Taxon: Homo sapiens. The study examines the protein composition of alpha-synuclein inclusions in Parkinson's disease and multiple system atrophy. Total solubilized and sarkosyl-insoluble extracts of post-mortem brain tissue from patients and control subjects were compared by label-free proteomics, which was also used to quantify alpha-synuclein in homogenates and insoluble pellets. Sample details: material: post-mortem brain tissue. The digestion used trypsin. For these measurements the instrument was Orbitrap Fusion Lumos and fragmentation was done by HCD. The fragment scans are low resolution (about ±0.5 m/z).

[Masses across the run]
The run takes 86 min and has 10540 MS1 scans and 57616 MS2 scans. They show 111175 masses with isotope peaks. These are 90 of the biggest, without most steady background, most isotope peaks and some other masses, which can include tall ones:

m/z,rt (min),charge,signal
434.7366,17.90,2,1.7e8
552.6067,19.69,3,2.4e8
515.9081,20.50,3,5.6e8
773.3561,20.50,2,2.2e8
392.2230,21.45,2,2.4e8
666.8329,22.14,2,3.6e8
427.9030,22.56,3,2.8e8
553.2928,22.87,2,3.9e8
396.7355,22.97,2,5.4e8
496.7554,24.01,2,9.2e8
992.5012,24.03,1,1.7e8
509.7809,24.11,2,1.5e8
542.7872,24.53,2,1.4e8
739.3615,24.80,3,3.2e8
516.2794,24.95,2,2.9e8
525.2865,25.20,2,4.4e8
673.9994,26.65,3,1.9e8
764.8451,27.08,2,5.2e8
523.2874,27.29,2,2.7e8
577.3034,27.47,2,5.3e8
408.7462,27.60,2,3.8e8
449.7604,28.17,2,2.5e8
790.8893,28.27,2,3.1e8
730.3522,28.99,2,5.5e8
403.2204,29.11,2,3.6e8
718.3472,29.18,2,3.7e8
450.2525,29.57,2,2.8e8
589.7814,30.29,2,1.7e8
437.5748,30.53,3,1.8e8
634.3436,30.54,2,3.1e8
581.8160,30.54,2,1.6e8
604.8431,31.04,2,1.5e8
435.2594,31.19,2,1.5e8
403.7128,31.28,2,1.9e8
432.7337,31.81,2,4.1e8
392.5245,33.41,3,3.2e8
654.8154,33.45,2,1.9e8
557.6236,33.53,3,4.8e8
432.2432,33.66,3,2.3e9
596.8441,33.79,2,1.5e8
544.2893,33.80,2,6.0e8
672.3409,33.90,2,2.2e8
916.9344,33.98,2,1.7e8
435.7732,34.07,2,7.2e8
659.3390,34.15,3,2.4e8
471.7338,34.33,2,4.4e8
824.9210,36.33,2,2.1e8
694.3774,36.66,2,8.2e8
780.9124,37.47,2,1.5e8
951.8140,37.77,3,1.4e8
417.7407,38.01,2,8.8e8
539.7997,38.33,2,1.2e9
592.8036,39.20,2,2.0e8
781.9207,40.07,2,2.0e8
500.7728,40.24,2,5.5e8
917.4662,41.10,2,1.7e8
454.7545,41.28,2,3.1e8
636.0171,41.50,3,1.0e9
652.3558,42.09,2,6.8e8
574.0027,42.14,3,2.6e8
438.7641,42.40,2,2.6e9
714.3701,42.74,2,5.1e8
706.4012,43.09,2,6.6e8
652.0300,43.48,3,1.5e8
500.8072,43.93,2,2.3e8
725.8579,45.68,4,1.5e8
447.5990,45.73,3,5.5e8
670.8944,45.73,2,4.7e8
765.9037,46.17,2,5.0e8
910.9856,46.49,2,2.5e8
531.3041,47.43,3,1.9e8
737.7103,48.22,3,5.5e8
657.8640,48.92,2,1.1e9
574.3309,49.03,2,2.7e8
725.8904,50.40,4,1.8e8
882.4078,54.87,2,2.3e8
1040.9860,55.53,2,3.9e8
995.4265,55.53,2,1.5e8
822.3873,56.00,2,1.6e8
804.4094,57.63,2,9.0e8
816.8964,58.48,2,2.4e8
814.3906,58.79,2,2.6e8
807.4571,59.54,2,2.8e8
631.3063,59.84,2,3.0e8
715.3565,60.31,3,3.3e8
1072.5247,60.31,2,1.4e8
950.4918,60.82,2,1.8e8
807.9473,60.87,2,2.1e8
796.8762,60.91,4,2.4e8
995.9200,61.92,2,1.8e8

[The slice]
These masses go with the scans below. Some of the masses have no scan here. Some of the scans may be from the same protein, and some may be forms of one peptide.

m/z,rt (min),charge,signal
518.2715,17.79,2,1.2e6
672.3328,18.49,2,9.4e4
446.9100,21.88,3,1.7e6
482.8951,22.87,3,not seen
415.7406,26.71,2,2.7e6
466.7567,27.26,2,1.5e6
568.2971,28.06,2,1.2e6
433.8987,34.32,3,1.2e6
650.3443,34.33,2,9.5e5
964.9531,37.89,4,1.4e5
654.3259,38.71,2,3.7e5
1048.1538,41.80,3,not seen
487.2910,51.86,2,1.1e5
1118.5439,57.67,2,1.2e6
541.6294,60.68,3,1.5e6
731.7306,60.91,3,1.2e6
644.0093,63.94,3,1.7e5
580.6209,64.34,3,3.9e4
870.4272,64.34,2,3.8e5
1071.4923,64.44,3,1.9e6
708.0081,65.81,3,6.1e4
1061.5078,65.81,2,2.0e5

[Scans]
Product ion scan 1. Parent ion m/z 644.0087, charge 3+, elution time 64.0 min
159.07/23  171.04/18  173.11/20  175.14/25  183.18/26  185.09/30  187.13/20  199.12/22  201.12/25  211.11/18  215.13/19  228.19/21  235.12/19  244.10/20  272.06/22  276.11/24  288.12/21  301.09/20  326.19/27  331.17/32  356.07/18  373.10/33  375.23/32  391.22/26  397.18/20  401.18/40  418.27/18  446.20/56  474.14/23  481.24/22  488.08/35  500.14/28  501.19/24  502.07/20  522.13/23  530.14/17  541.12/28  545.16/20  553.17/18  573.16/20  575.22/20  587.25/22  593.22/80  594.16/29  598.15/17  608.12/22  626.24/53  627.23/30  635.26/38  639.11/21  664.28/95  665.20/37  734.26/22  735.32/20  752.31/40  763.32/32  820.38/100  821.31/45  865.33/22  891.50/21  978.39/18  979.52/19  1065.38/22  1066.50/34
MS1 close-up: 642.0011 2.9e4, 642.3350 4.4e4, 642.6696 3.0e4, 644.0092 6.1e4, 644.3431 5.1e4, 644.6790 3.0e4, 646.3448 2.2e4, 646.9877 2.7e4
Peak assignments:
y1: 175.14
y2: 276.11
y3: 375.23
y4: 446.20
y5: 593.22
y6: 664.28
y7: 763.32
y8: 820.38
y9: 891.50
y10: 978.39
y11: 1065.38
b2: 201.12
b3: 272.06
b7: 752.31
b8: 865.33
b5-H2O: 500.14
a2: 173.11
a3: 244.10
y5-H2O or b12-H2O++: 575.22
y5 iso1: 594.16
y6 iso1: 665.20
y8 iso1: 821.31
What it could be: {"EAAFVYAISSAGVAFAVTR": 0.99}
Protein: Protein Wnt-4 (WNT4, P56705)

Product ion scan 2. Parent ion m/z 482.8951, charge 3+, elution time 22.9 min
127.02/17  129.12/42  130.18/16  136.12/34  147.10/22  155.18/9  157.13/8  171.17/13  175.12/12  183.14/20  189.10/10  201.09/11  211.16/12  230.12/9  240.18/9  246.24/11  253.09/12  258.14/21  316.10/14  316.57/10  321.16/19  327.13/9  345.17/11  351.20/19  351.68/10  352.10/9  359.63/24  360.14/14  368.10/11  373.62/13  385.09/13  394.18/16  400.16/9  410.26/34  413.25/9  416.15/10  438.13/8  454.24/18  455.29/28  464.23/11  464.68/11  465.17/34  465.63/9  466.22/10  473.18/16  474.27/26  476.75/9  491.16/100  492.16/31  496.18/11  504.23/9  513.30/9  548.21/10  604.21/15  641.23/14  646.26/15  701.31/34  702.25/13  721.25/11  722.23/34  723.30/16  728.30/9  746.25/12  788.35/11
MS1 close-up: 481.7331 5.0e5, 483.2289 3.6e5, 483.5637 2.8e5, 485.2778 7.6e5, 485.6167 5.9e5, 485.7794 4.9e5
Peak assignments:
y1: 147.10
y3: 394.18
y4: 491.16
y4++: 246.24
y5: 604.21
y6: 701.31
y6++: 351.20
y7: 788.35
b2: 253.09
b2++: 127.02
b3: 368.10
b4: 496.18
b6: 746.25
b6++: 373.62
y1-H2O: 129.12
y4-H2O: 473.18
b5-H2O: 641.23
b6-H2O: 728.30
imm Y: 136.12
y4 iso1: 492.16
y6 iso1: 702.25
What it could be: {"HDDKYSPLPC[Carbamidomethyl]SK": 0.99}
Protein: Phospholipase A and acyltransferase 3 (PLAAT3, P53816)

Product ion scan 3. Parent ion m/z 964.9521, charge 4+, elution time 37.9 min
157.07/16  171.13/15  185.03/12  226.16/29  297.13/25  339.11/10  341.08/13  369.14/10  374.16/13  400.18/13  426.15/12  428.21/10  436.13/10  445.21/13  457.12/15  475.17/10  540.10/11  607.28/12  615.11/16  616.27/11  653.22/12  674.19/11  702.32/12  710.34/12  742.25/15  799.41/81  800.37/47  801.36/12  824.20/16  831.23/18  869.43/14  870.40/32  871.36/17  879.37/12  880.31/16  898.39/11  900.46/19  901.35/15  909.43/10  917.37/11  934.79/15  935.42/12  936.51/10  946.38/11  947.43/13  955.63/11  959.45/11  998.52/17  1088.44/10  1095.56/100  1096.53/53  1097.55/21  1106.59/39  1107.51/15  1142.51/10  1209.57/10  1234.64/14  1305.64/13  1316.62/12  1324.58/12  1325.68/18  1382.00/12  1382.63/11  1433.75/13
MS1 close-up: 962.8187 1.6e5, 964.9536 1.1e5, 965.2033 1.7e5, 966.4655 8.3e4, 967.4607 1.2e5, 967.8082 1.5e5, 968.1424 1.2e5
Peak assignments:
y4: 374.16
y5: 445.21
y8: 702.32
y9: 799.41
y9++: 400.18
y10: 870.40
y11: 998.52
y12: 1095.56
b2: 185.03
b4: 369.14
b22++: 1088.44
b26++: 1324.58
y14-H2O: 1305.64
a2 or y1-H2O: 157.07
y5-NH3 or a5: 428.21
y9 iso1: 800.37
y10 iso1: 871.36
y12 iso1: 1096.53
What it could be: {"SPSPSSTAHSYGHSPTTANYGSQTEDLPQAPSGLAAAGR as its M+1 isotope": 0.70, "SPSPSSTAHSYGHSPTTAN[Deamidated]YGSQTEDLPQAPSGLAAAGR": 0.10}
The extra dalton could be deamidation or an isotope peak.
Protein: Protein bassoon (BSN, Q9UPA5), if the peptide is right

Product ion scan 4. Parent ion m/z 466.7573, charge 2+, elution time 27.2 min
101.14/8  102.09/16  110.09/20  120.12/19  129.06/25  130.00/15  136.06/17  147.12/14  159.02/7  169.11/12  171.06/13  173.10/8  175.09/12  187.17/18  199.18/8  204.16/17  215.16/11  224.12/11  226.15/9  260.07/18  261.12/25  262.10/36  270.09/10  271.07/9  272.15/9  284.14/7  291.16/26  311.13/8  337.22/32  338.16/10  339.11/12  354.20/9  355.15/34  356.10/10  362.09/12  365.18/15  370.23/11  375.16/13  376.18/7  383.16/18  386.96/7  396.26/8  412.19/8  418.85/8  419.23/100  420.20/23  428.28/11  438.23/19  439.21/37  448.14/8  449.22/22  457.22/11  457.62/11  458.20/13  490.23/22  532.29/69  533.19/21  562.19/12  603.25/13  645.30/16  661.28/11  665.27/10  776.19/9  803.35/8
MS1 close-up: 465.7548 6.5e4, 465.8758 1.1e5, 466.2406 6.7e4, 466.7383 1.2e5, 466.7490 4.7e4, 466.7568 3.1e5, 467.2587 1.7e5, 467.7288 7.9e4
Peak assignments:
y1: 147.12
y2: 204.16
y3: 291.16
y4: 362.09
y5: 419.23
y6: 532.29
y7: 645.30
y9: 803.35
b2: 187.17
y1-H2O: 129.06
b2-H2O: 169.11
b3-H2O: 270.09
b4-H2O: 383.16
a1: 102.09
a2: 159.02
a3: 260.07
y5 iso1: 420.20
y6 iso1: 533.19
What it could be: {"EGTLLGASGK": 0.99}
Protein: Protein turtle homolog B (IGSF9B, Q9UPX0)

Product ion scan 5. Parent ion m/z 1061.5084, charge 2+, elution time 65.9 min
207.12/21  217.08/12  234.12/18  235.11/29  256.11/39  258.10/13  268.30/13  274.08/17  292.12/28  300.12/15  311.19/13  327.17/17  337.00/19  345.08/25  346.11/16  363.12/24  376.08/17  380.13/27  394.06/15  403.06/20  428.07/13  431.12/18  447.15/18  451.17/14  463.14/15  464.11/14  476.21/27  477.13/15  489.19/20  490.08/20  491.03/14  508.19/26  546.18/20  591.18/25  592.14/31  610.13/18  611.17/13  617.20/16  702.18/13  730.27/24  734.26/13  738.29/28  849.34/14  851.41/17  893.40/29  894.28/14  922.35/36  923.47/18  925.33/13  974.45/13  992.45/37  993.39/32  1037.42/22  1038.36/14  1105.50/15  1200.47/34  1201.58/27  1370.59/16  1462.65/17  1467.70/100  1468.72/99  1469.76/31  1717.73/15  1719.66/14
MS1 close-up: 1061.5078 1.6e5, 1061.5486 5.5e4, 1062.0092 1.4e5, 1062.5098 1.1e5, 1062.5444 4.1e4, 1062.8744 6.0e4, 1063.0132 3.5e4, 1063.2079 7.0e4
Peak assignments:
y2: 234.12
y3: 363.12
y4: 476.21
y5: 591.18
y6: 738.29
y7: 851.41
y9: 1037.42
y10: 1200.47
y12: 1370.59
y13: 1467.70
b2: 235.11
b3: 292.12
b5: 508.19
y3-H2O: 345.08
b3-H2O: 274.08
b4-H2O: 403.06
b7-H2O: 734.26
a2: 207.12
b2-H2O or y2-NH3: 217.08
b9 or y8: 922.35
y9 iso1: 1038.36
y10 iso1: 1201.58
y13 iso1: 1468.72
What it could be: {"YAGESFPGIYDALFDIESK": 0.99}
Protein: Glutamate carboxypeptidase 2 (FOLH1, Q04609) (or a close relative)

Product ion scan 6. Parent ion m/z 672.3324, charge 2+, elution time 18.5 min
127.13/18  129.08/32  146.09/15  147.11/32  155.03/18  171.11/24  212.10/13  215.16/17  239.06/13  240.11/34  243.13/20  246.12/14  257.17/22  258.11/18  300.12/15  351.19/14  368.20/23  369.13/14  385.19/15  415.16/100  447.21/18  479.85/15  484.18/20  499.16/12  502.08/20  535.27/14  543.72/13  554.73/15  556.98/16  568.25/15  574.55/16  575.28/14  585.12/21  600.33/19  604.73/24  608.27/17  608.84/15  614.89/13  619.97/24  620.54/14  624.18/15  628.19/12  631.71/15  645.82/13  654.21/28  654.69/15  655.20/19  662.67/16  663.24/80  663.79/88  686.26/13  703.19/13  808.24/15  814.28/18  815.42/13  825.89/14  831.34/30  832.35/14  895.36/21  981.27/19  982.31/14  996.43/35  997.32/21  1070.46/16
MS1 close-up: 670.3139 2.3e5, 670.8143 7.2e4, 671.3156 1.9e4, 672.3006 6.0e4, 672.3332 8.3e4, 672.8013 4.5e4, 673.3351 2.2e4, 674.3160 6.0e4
Peak assignments:
y1: 147.11
y2: 246.12
y5: 575.28
y6: 703.19
y7: 831.34
y10++: 608.27
b2: 257.17
b3: 385.19
y1-H2O: 129.08
b2-H2O: 239.06
b2-NH3: 240.11
b3-NH3: 368.20
b5-NH3: 624.18
y9-NH3 or a9: 1070.46
p-H2O++: 663.79
y7 iso1: 832.35
What it could be: {"QQQQQQN[Deamidated]DVVK": 0.70, "QQQQQQ[Deamidated]NDVVK": 0.25}
Same sequence; the site is what is uncertain.
Protein: Ras-related protein Rab-35 (RAB35, Q15286)

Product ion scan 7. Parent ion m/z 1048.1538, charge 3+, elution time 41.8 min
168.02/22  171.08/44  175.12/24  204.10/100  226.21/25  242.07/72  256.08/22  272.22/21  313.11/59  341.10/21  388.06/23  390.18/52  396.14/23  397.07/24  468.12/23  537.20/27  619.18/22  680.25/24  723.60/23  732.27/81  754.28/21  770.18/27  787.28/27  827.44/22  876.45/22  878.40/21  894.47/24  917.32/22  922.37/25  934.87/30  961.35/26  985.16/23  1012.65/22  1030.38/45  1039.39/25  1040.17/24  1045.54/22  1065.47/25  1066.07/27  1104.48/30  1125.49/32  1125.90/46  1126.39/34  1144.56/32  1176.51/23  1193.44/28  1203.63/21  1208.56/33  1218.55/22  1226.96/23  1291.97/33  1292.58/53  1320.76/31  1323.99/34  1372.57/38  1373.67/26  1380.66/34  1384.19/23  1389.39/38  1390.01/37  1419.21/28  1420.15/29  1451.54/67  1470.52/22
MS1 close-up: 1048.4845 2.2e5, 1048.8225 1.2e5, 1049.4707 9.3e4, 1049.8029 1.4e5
Peak assignments:
y1: 175.12
y4: 390.18
y7: 619.18
y8: 732.27
y12: 1104.48
y13: 1218.55
y15: 1372.57
y25++: 1208.56
y27++: 1323.99
y30++: 1451.54
b2: 242.07
b3: 313.11
b18++: 934.87
y11-NH3: 1030.38
b10-NH3 or b21-H2O++: 1039.39
y15 iso1: 1373.67
What it could be: {"LQAALDDEEAGGRPAM[Oxidation]EPGNGSLDLGGDSAGR": 0.20, "LQAALDDEEAGGRPAMEP[Oxidation]GNGSLDLGGDSAGR": 0.05}
Same sequence; the site is what is uncertain.
Protein: Heterogeneous nuclear ribonucleoprotein U (HNRNPU, Q00839), if the peptide is right

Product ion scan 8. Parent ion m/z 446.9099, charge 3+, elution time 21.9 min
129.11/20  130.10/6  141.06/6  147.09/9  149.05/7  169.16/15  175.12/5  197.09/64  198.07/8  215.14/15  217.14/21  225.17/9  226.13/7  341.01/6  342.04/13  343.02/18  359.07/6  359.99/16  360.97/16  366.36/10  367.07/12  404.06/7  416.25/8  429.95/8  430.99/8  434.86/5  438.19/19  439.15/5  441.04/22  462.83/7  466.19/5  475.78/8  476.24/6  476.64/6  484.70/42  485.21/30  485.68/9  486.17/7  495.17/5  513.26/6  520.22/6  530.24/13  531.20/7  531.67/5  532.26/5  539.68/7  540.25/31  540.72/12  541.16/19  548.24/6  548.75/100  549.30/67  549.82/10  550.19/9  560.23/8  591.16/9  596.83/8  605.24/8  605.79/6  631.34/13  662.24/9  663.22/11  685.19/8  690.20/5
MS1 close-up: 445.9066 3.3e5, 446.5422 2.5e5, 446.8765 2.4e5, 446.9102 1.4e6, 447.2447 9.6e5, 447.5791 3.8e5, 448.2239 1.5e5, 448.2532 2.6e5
Peak assignments:
y1: 147.09
y4: 548.24
y8++: 484.70
b10++: 540.25
b11++: 596.83
y1-H2O: 129.11
y4-H2O: 530.24
What it could be: {"SIGLAYEGKC[Carbamidomethyl]IK": 0.20, "KTVTM[Oxidation]IVDC[Carbamidomethyl]KK": 0.15}
The fragments do not clearly separate these candidates.
Protein: Follistatin (FST, P19883), if the peptide is right

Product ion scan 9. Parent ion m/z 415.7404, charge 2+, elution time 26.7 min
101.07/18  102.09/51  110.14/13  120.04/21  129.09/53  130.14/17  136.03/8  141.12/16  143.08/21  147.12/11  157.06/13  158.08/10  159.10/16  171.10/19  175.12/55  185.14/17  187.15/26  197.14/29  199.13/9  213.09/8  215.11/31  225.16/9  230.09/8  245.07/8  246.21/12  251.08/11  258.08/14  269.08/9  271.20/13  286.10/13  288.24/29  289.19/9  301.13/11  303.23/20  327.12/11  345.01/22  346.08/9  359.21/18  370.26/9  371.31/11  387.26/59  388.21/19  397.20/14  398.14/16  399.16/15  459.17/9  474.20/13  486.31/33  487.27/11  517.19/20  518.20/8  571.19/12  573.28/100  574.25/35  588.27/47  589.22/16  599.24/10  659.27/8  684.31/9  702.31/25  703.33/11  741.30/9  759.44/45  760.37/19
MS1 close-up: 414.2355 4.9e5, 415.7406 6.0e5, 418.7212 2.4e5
Peak assignments:
y1: 175.12
y2: 288.24
y3: 387.26
y4: 486.31
y5: 573.28
y6: 702.31
y7: 759.44
b2: 129.09
b3: 258.08
y1-H2O: 157.06
y2-NH3: 271.20
y3-NH3: 370.26
b4-H2O: 327.12
a2: 101.07
a3: 230.09
y3 iso1: 388.21
y4 iso1: 487.27
y5 iso1: 574.25
y6 iso1: 703.33
y7 iso1: 760.37
What it could be: {"AGESVVLR": 0.99}
Protein: Protein turtle homolog B (IGSF9B, Q9UPX0)

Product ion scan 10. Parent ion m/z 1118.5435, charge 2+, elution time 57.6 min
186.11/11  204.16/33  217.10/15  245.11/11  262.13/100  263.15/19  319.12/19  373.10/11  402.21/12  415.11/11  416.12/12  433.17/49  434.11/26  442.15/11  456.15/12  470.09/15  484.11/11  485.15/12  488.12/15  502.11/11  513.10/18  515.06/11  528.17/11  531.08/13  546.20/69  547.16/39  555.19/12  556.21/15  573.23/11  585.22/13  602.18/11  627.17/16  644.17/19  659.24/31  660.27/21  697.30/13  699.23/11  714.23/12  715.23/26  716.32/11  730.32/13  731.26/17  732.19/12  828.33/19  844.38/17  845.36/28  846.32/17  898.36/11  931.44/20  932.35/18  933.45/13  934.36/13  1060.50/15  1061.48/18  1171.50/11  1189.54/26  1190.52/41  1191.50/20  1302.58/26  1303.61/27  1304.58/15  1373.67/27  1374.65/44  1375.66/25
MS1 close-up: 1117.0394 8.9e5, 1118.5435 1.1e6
Peak assignments:
y2: 204.16
y3: 319.12
y4: 433.17
y5: 546.20
y6: 659.24
y7: 730.32
y9: 931.44
y10: 1060.50
y11: 1189.54
y12: 1302.58
y13: 1373.67
b2: 262.13
y2-H2O: 186.11
y4-H2O: 415.11
y4-NH3: 416.12
y11-H2O: 1171.50
b2-NH3: 245.11
b5-NH3: 502.11
b7-H2O: 731.26
b8-NH3: 845.36
b13-NH3: 1374.65
y8 or b8-H2O: 844.38
b8-NH3 iso1: 846.32
b13-NH3 iso1: 1375.66
What it could be: {"FNVGTDDIAIEESNAIINDGK as its M+1 isotope": 0.80, "FNVGTDDIAIEESN[Deamidated]AIINDGK": 0.05}
The extra dalton could be deamidation or an isotope peak.
Protein: Neurexin-1 (NRXN1, Q9ULB1)

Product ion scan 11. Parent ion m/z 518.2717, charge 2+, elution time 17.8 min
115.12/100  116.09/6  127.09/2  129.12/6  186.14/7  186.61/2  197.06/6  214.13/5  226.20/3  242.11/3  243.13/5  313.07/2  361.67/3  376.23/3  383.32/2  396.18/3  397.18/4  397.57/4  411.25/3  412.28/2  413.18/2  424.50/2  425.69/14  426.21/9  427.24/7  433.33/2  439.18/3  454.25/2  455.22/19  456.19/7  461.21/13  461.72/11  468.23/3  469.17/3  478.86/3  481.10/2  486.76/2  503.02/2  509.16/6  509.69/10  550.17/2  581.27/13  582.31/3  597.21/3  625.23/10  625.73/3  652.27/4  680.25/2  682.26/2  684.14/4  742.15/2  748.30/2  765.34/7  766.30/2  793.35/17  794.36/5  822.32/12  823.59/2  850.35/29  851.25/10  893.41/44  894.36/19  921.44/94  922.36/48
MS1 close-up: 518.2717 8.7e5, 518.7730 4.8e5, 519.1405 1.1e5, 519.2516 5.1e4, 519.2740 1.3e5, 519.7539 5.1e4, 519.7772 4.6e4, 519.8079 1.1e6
Peak assignments:
y7: 850.35
y7++: 425.69
y8: 921.44
y8++: 461.21
b2: 186.14
y1-H2O: 129.12
b4-H2O: 396.18
b4-NH3: 397.18
y7 iso1: 851.25
y8 iso1: 922.36
What it could be: {"NAPMLKSM[Oxidation]K": 0.75, "NAPM[Oxidation]LKSMK": 0.05}
Same sequence; the site is what is uncertain.
Protein: Small nuclear ribonucleoprotein Sm D3 (SNRPD3, P62318), if the peptide is right

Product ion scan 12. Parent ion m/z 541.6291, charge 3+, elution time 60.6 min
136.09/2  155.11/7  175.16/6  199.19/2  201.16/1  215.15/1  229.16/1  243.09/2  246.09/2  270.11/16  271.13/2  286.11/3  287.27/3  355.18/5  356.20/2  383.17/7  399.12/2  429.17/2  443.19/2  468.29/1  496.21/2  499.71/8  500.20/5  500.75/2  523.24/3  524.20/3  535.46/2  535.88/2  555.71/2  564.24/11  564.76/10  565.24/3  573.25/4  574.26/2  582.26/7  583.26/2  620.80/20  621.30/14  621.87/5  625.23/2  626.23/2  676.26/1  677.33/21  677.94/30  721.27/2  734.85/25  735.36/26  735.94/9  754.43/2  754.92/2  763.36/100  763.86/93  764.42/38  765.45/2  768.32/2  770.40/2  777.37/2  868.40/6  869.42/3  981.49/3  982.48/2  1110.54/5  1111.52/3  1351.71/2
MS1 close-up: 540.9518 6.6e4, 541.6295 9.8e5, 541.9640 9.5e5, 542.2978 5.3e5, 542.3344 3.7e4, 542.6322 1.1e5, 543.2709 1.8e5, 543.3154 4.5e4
Peak assignments:
y1: 175.16
y4: 582.26
y7++: 499.71
y8++: 564.76
y9++: 620.80
y10++: 677.33
y11++: 735.36
y12++: 763.36
b2: 155.11
b3: 270.11
b4: 383.17
b5: 496.21
y7-NH3: 981.49
y8-NH3: 1110.54
a4: 355.18
imm Y: 136.09
y4 iso1: 583.26
y7-NH3 iso1: 982.48
y8-NH3 iso1: 1111.52
What it could be: {"PGDLIEIFRPFYR": 0.99}
Protein: Phospholipase A and acyltransferase 3 (PLAAT3, P53816)

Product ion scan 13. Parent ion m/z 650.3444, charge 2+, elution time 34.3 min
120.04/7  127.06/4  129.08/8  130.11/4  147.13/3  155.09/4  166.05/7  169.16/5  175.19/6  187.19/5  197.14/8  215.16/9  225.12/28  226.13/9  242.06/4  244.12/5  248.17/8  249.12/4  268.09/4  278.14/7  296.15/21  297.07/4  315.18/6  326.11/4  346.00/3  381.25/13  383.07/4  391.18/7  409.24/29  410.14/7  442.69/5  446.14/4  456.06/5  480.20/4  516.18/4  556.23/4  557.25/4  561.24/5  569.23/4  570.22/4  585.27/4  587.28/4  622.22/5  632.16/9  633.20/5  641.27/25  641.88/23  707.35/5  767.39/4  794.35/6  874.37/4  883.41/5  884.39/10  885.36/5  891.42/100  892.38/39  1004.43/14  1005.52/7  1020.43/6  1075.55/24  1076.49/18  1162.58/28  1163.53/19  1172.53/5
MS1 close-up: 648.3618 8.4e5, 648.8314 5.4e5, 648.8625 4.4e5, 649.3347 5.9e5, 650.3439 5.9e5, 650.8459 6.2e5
Peak assignments:
y1: 175.19
y6: 707.35
y7: 794.35
y8: 891.42
y9: 1004.43
y10: 1075.55
y11: 1162.58
b2: 225.12
b3: 296.15
b4: 409.24
y8-NH3: 874.37
b3-H2O: 278.14
b4-H2O: 391.18
a2: 197.14
a3: 268.09
a4: 381.25
b7-H2O or y5-H2O: 632.16
p-H2O++: 641.27
imm F: 120.04
b4 iso1: 410.14
y8 iso1: 892.38
y9 iso1: 1005.52
y10 iso1: 1076.49
y11 iso1: 1163.53
What it could be: {"HSALPSGSLQFR": 0.99}
Protein: Protein turtle homolog B (IGSF9B, Q9UPX0)

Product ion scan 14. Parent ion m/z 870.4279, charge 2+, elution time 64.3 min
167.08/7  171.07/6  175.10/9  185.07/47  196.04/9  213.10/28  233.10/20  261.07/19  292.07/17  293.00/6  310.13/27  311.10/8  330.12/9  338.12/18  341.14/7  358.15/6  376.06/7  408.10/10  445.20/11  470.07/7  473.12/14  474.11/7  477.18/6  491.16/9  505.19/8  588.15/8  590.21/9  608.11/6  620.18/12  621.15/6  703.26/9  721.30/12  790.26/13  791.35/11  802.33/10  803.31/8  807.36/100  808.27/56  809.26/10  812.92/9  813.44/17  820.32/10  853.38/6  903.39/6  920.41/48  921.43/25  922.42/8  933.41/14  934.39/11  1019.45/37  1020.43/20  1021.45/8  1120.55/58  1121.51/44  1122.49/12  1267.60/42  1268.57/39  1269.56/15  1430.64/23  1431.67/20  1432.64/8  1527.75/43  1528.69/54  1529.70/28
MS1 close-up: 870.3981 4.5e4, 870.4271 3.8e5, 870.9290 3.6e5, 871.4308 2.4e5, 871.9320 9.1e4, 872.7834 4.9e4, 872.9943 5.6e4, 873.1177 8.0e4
Peak assignments:
y1: 175.10
y2: 338.12
y6: 807.36
y7: 920.41
y8: 1019.45
y9: 1120.55
y10: 1267.60
y11: 1430.64
y12: 1527.75
y13++: 812.92
b2: 213.10
b3: 310.13
b4: 473.12
b5: 620.18
b6: 721.30
b7: 820.32
b8: 933.41
y6-NH3: 790.26
y7-NH3: 903.39
b2-NH3: 196.04
b3-H2O: 292.07
b6-H2O: 703.26
b7-H2O: 802.33
a2: 185.07
a4: 445.20
y6 iso1: 808.27
y7 iso1: 921.43
b8 iso1: 934.39
y8 iso1: 1020.43
y9 iso1: 1121.51
y10 iso1: 1268.57
y11 iso1: 1431.67
What it could be: {"DPPYFTVLPGWEYR": 0.99}
Protein: Protein turtle homolog B (IGSF9B, Q9UPX0)

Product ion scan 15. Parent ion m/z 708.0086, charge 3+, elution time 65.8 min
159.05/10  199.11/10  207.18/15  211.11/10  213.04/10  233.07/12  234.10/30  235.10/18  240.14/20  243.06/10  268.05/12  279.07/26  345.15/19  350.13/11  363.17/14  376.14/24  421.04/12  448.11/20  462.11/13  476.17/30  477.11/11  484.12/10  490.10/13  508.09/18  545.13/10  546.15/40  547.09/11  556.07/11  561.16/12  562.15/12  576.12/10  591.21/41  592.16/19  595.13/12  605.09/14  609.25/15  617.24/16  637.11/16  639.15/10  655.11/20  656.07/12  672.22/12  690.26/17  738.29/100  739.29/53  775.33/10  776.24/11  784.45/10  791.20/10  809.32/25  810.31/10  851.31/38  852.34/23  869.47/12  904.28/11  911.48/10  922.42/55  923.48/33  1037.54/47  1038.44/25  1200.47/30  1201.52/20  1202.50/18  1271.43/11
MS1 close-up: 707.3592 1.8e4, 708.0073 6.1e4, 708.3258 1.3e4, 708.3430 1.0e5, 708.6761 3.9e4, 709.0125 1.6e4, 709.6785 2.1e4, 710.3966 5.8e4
Same neutral mass as scan 5, in a different charge state and at about the same time. Shared peaks include scan 5's b5, y2, y3, y4, y5, y6 and y9.
Peak assignments:
y2: 234.10
y3: 363.17
y4: 476.17
y5: 591.21
y6: 738.29
y8: 922.42
y9: 1037.54
b4: 421.04
b5: 508.09
b6: 655.11
b8: 809.32
b12: 1271.43
y3-H2O: 345.15
b5-H2O: 490.10
b6-H2O: 637.11
b8-H2O: 791.20
b9++ or y8++: 462.11
y7 or y15++: 851.31
y10 or b11: 1200.47
y4 iso1: 477.11
y5 iso1: 592.16
y6 iso1: 739.29
b8 iso1: 810.31
y8 iso1: 923.48
y9 iso1: 1038.44
What it could be: {"YAGESFPGIYDALFDIESK": 0.99}
Protein: Glutamate carboxypeptidase 2 (FOLH1, Q04609) (or a close relative)

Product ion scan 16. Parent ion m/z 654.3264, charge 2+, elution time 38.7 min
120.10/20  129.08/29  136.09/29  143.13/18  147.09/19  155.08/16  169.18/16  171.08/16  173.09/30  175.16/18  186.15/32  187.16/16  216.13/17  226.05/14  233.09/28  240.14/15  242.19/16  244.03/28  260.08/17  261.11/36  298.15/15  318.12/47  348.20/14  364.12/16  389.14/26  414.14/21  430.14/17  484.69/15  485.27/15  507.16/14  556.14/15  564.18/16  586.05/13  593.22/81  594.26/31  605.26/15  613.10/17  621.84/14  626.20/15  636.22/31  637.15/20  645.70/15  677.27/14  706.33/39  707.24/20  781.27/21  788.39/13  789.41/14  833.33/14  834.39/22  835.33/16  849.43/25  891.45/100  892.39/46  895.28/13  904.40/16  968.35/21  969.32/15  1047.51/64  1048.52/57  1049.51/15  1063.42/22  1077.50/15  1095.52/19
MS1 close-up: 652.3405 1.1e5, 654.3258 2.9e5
Peak assignments:
y1: 175.16
y5: 593.22
y6: 706.33
y7: 834.39
y8: 891.45
y10: 1047.51
b2: 261.11
b3: 318.12
a2: 233.09
a4: 389.14
imm Y: 136.09
y5 iso1: 594.26
y6 iso1: 707.24
y8 iso1: 892.39
What it could be: {"MEGVGQLPASYR": 0.99}
Protein: Double-stranded RNA-specific editase B2 (ADARB2, Q9NS39)

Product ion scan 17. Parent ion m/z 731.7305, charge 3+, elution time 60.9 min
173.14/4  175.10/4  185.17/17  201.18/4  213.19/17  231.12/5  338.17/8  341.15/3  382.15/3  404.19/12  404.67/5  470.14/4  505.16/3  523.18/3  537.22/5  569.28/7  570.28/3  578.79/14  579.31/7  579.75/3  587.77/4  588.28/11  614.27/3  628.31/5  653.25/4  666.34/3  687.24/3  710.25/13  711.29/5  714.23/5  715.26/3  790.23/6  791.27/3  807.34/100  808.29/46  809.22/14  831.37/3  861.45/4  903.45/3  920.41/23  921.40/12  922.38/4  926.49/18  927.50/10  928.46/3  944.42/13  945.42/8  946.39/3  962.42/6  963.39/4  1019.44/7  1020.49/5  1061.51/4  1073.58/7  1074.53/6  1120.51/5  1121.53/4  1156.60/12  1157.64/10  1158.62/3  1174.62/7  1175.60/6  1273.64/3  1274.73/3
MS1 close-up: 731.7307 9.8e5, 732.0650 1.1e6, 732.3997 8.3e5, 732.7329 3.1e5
Compared with scan 14, this peptide measures about 453.33 Da heavier. Shared peaks include that scan's y1, y2, y6, y7, y8 and y9. Moved by the same mass: that scan's b2 to 666.34 (b6 here), b4 to 926.49 (b8 here), b5 to 1073.58 (b9 here), b6 to 1174.62 (b10 here), b7 to 1273.64 (b11 here).
Peak assignments:
y1: 175.10
y2: 338.17
y4: 653.25
y5: 710.25
y6: 807.34
y6++: 404.19
y7: 920.41
y8: 1019.44
y9: 1120.51
b2: 213.19
b5: 569.28
b6: 666.34
b8: 926.49
b9: 1073.58
b9++: 537.22
b10: 1174.62
b10++: 588.28
b11: 1273.64
y7-NH3: 903.45
b10-H2O: 1156.60
b10-H2O++: 578.79
a2: 185.17
b5 iso1: 570.28
y5 iso1: 711.29
y6 iso1: 808.29
y7 iso1: 921.40
b8 iso1: 927.50
y8 iso1: 1020.49
b9 iso1: 1074.53
y9 iso1: 1121.53
b10-H2O iso1: 1157.64
b10 iso1: 1175.60
b11 iso1: 1274.73
What it could be: {"LVLKDPPYFTVLPGWEYR": 0.99}
Protein: Protein turtle homolog B (IGSF9B, Q9UPX0)

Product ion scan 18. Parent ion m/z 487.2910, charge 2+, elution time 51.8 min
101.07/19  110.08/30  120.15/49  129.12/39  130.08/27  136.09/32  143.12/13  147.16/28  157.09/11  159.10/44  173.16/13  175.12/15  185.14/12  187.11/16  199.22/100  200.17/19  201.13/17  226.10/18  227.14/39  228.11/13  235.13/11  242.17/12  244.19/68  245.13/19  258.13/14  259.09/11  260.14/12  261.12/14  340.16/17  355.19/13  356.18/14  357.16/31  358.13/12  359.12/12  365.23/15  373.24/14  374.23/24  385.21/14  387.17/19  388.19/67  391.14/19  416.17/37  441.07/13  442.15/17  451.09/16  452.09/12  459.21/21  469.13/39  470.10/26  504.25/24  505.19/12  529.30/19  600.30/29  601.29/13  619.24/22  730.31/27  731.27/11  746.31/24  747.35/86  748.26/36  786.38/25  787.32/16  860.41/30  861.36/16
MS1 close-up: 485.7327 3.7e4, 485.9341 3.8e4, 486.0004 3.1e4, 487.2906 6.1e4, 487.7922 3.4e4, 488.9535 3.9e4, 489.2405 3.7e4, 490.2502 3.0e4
Peak assignments:
y1: 147.16
y2: 244.19
y6: 746.31
y7: 860.41
b4: 504.25
b6: 730.31
y1-H2O: 129.12
y2-H2O: 226.10
b3-NH3 or y3-NH3: 340.16
y3 or b3: 357.16
b5-NH3 or y5-NH3: 600.30
imm F: 120.15
b6 iso1: 731.27
y7 iso1: 861.36
What it could be: {"LNEFLLPK": 0.85, "KLM[Oxidation]DLLPK": 0.05, "LLQDLFPK": 0.05}
The fragments do not clearly separate these candidates.
Protein: Putative protein FAM47D (FAM47DP, A6NHR8)

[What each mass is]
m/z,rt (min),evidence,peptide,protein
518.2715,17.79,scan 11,NAPMLKSM[Oxidation]K (uncertain),"SNRPD3, if the peptide is right"
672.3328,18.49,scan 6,QQQQQQN[Deamidated]DVVK (site uncertain),RAB35
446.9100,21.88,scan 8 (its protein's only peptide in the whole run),SIGLAYEGKC[Carbamidomethyl]IK (only a guess),"FST, if the peptide is right (rests on one peptide)"
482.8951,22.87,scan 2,HDDKYSPLPC[Carbamidomethyl]SK,PLAAT3
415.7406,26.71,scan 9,AGESVVLR,IGSF9B
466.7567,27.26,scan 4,EGTLLGASGK,IGSF9B
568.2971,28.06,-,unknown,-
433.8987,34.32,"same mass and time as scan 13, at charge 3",HSALPSGSLQFR,IGSF9B
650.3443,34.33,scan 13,HSALPSGSLQFR,IGSF9B
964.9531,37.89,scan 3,SPSPSSTAHSYGHSPTTANYGSQTEDLPQAPSGLAAAGR as its M+1 isotope (uncertain),"BSN, if the peptide is right"
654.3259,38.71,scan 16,MEGVGQLPASYR,ADARB2
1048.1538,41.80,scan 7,LQAALDDEEAGGRPAM[Oxidation]EPGNGSLDLGGDSAGR (only a guess),"HNRNPU, if the peptide is right"
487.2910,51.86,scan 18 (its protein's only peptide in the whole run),LNEFLLPK,FAM47DP (rests on one peptide)
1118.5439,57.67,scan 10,FNVGTDDIAIEESNAIINDGK as its M+1 isotope (uncertain),NRXN1
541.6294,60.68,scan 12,PGDLIEIFRPFYR,PLAAT3
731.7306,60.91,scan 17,LVLKDPPYFTVLPGWEYR,IGSF9B
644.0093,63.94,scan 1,EAAFVYAISSAGVAFAVTR,WNT4
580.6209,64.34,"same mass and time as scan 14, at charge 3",DPPYFTVLPGWEYR,IGSF9B
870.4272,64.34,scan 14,DPPYFTVLPGWEYR,IGSF9B
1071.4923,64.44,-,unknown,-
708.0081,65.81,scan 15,YAGESFPGIYDALFDIESK,FOLH1 (or a close relative)
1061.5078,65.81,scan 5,YAGESFPGIYDALFDIESK,FOLH1 (or a close relative)

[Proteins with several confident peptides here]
- Scans 2 and 12: 2 peptides of Phospholipase A and acyltransferase 3 (PLAAT3, P53816). These scans cover residues 10-22 and 80-91 of its 162 residues.
- Scans 4, 9, 13, 14 and 17: 5 peptides of Protein turtle homolog B (IGSF9B, Q9UPX0). These scans cover residues 37-44, 176-185, 414-431 and 465-476 of its 1349 residues.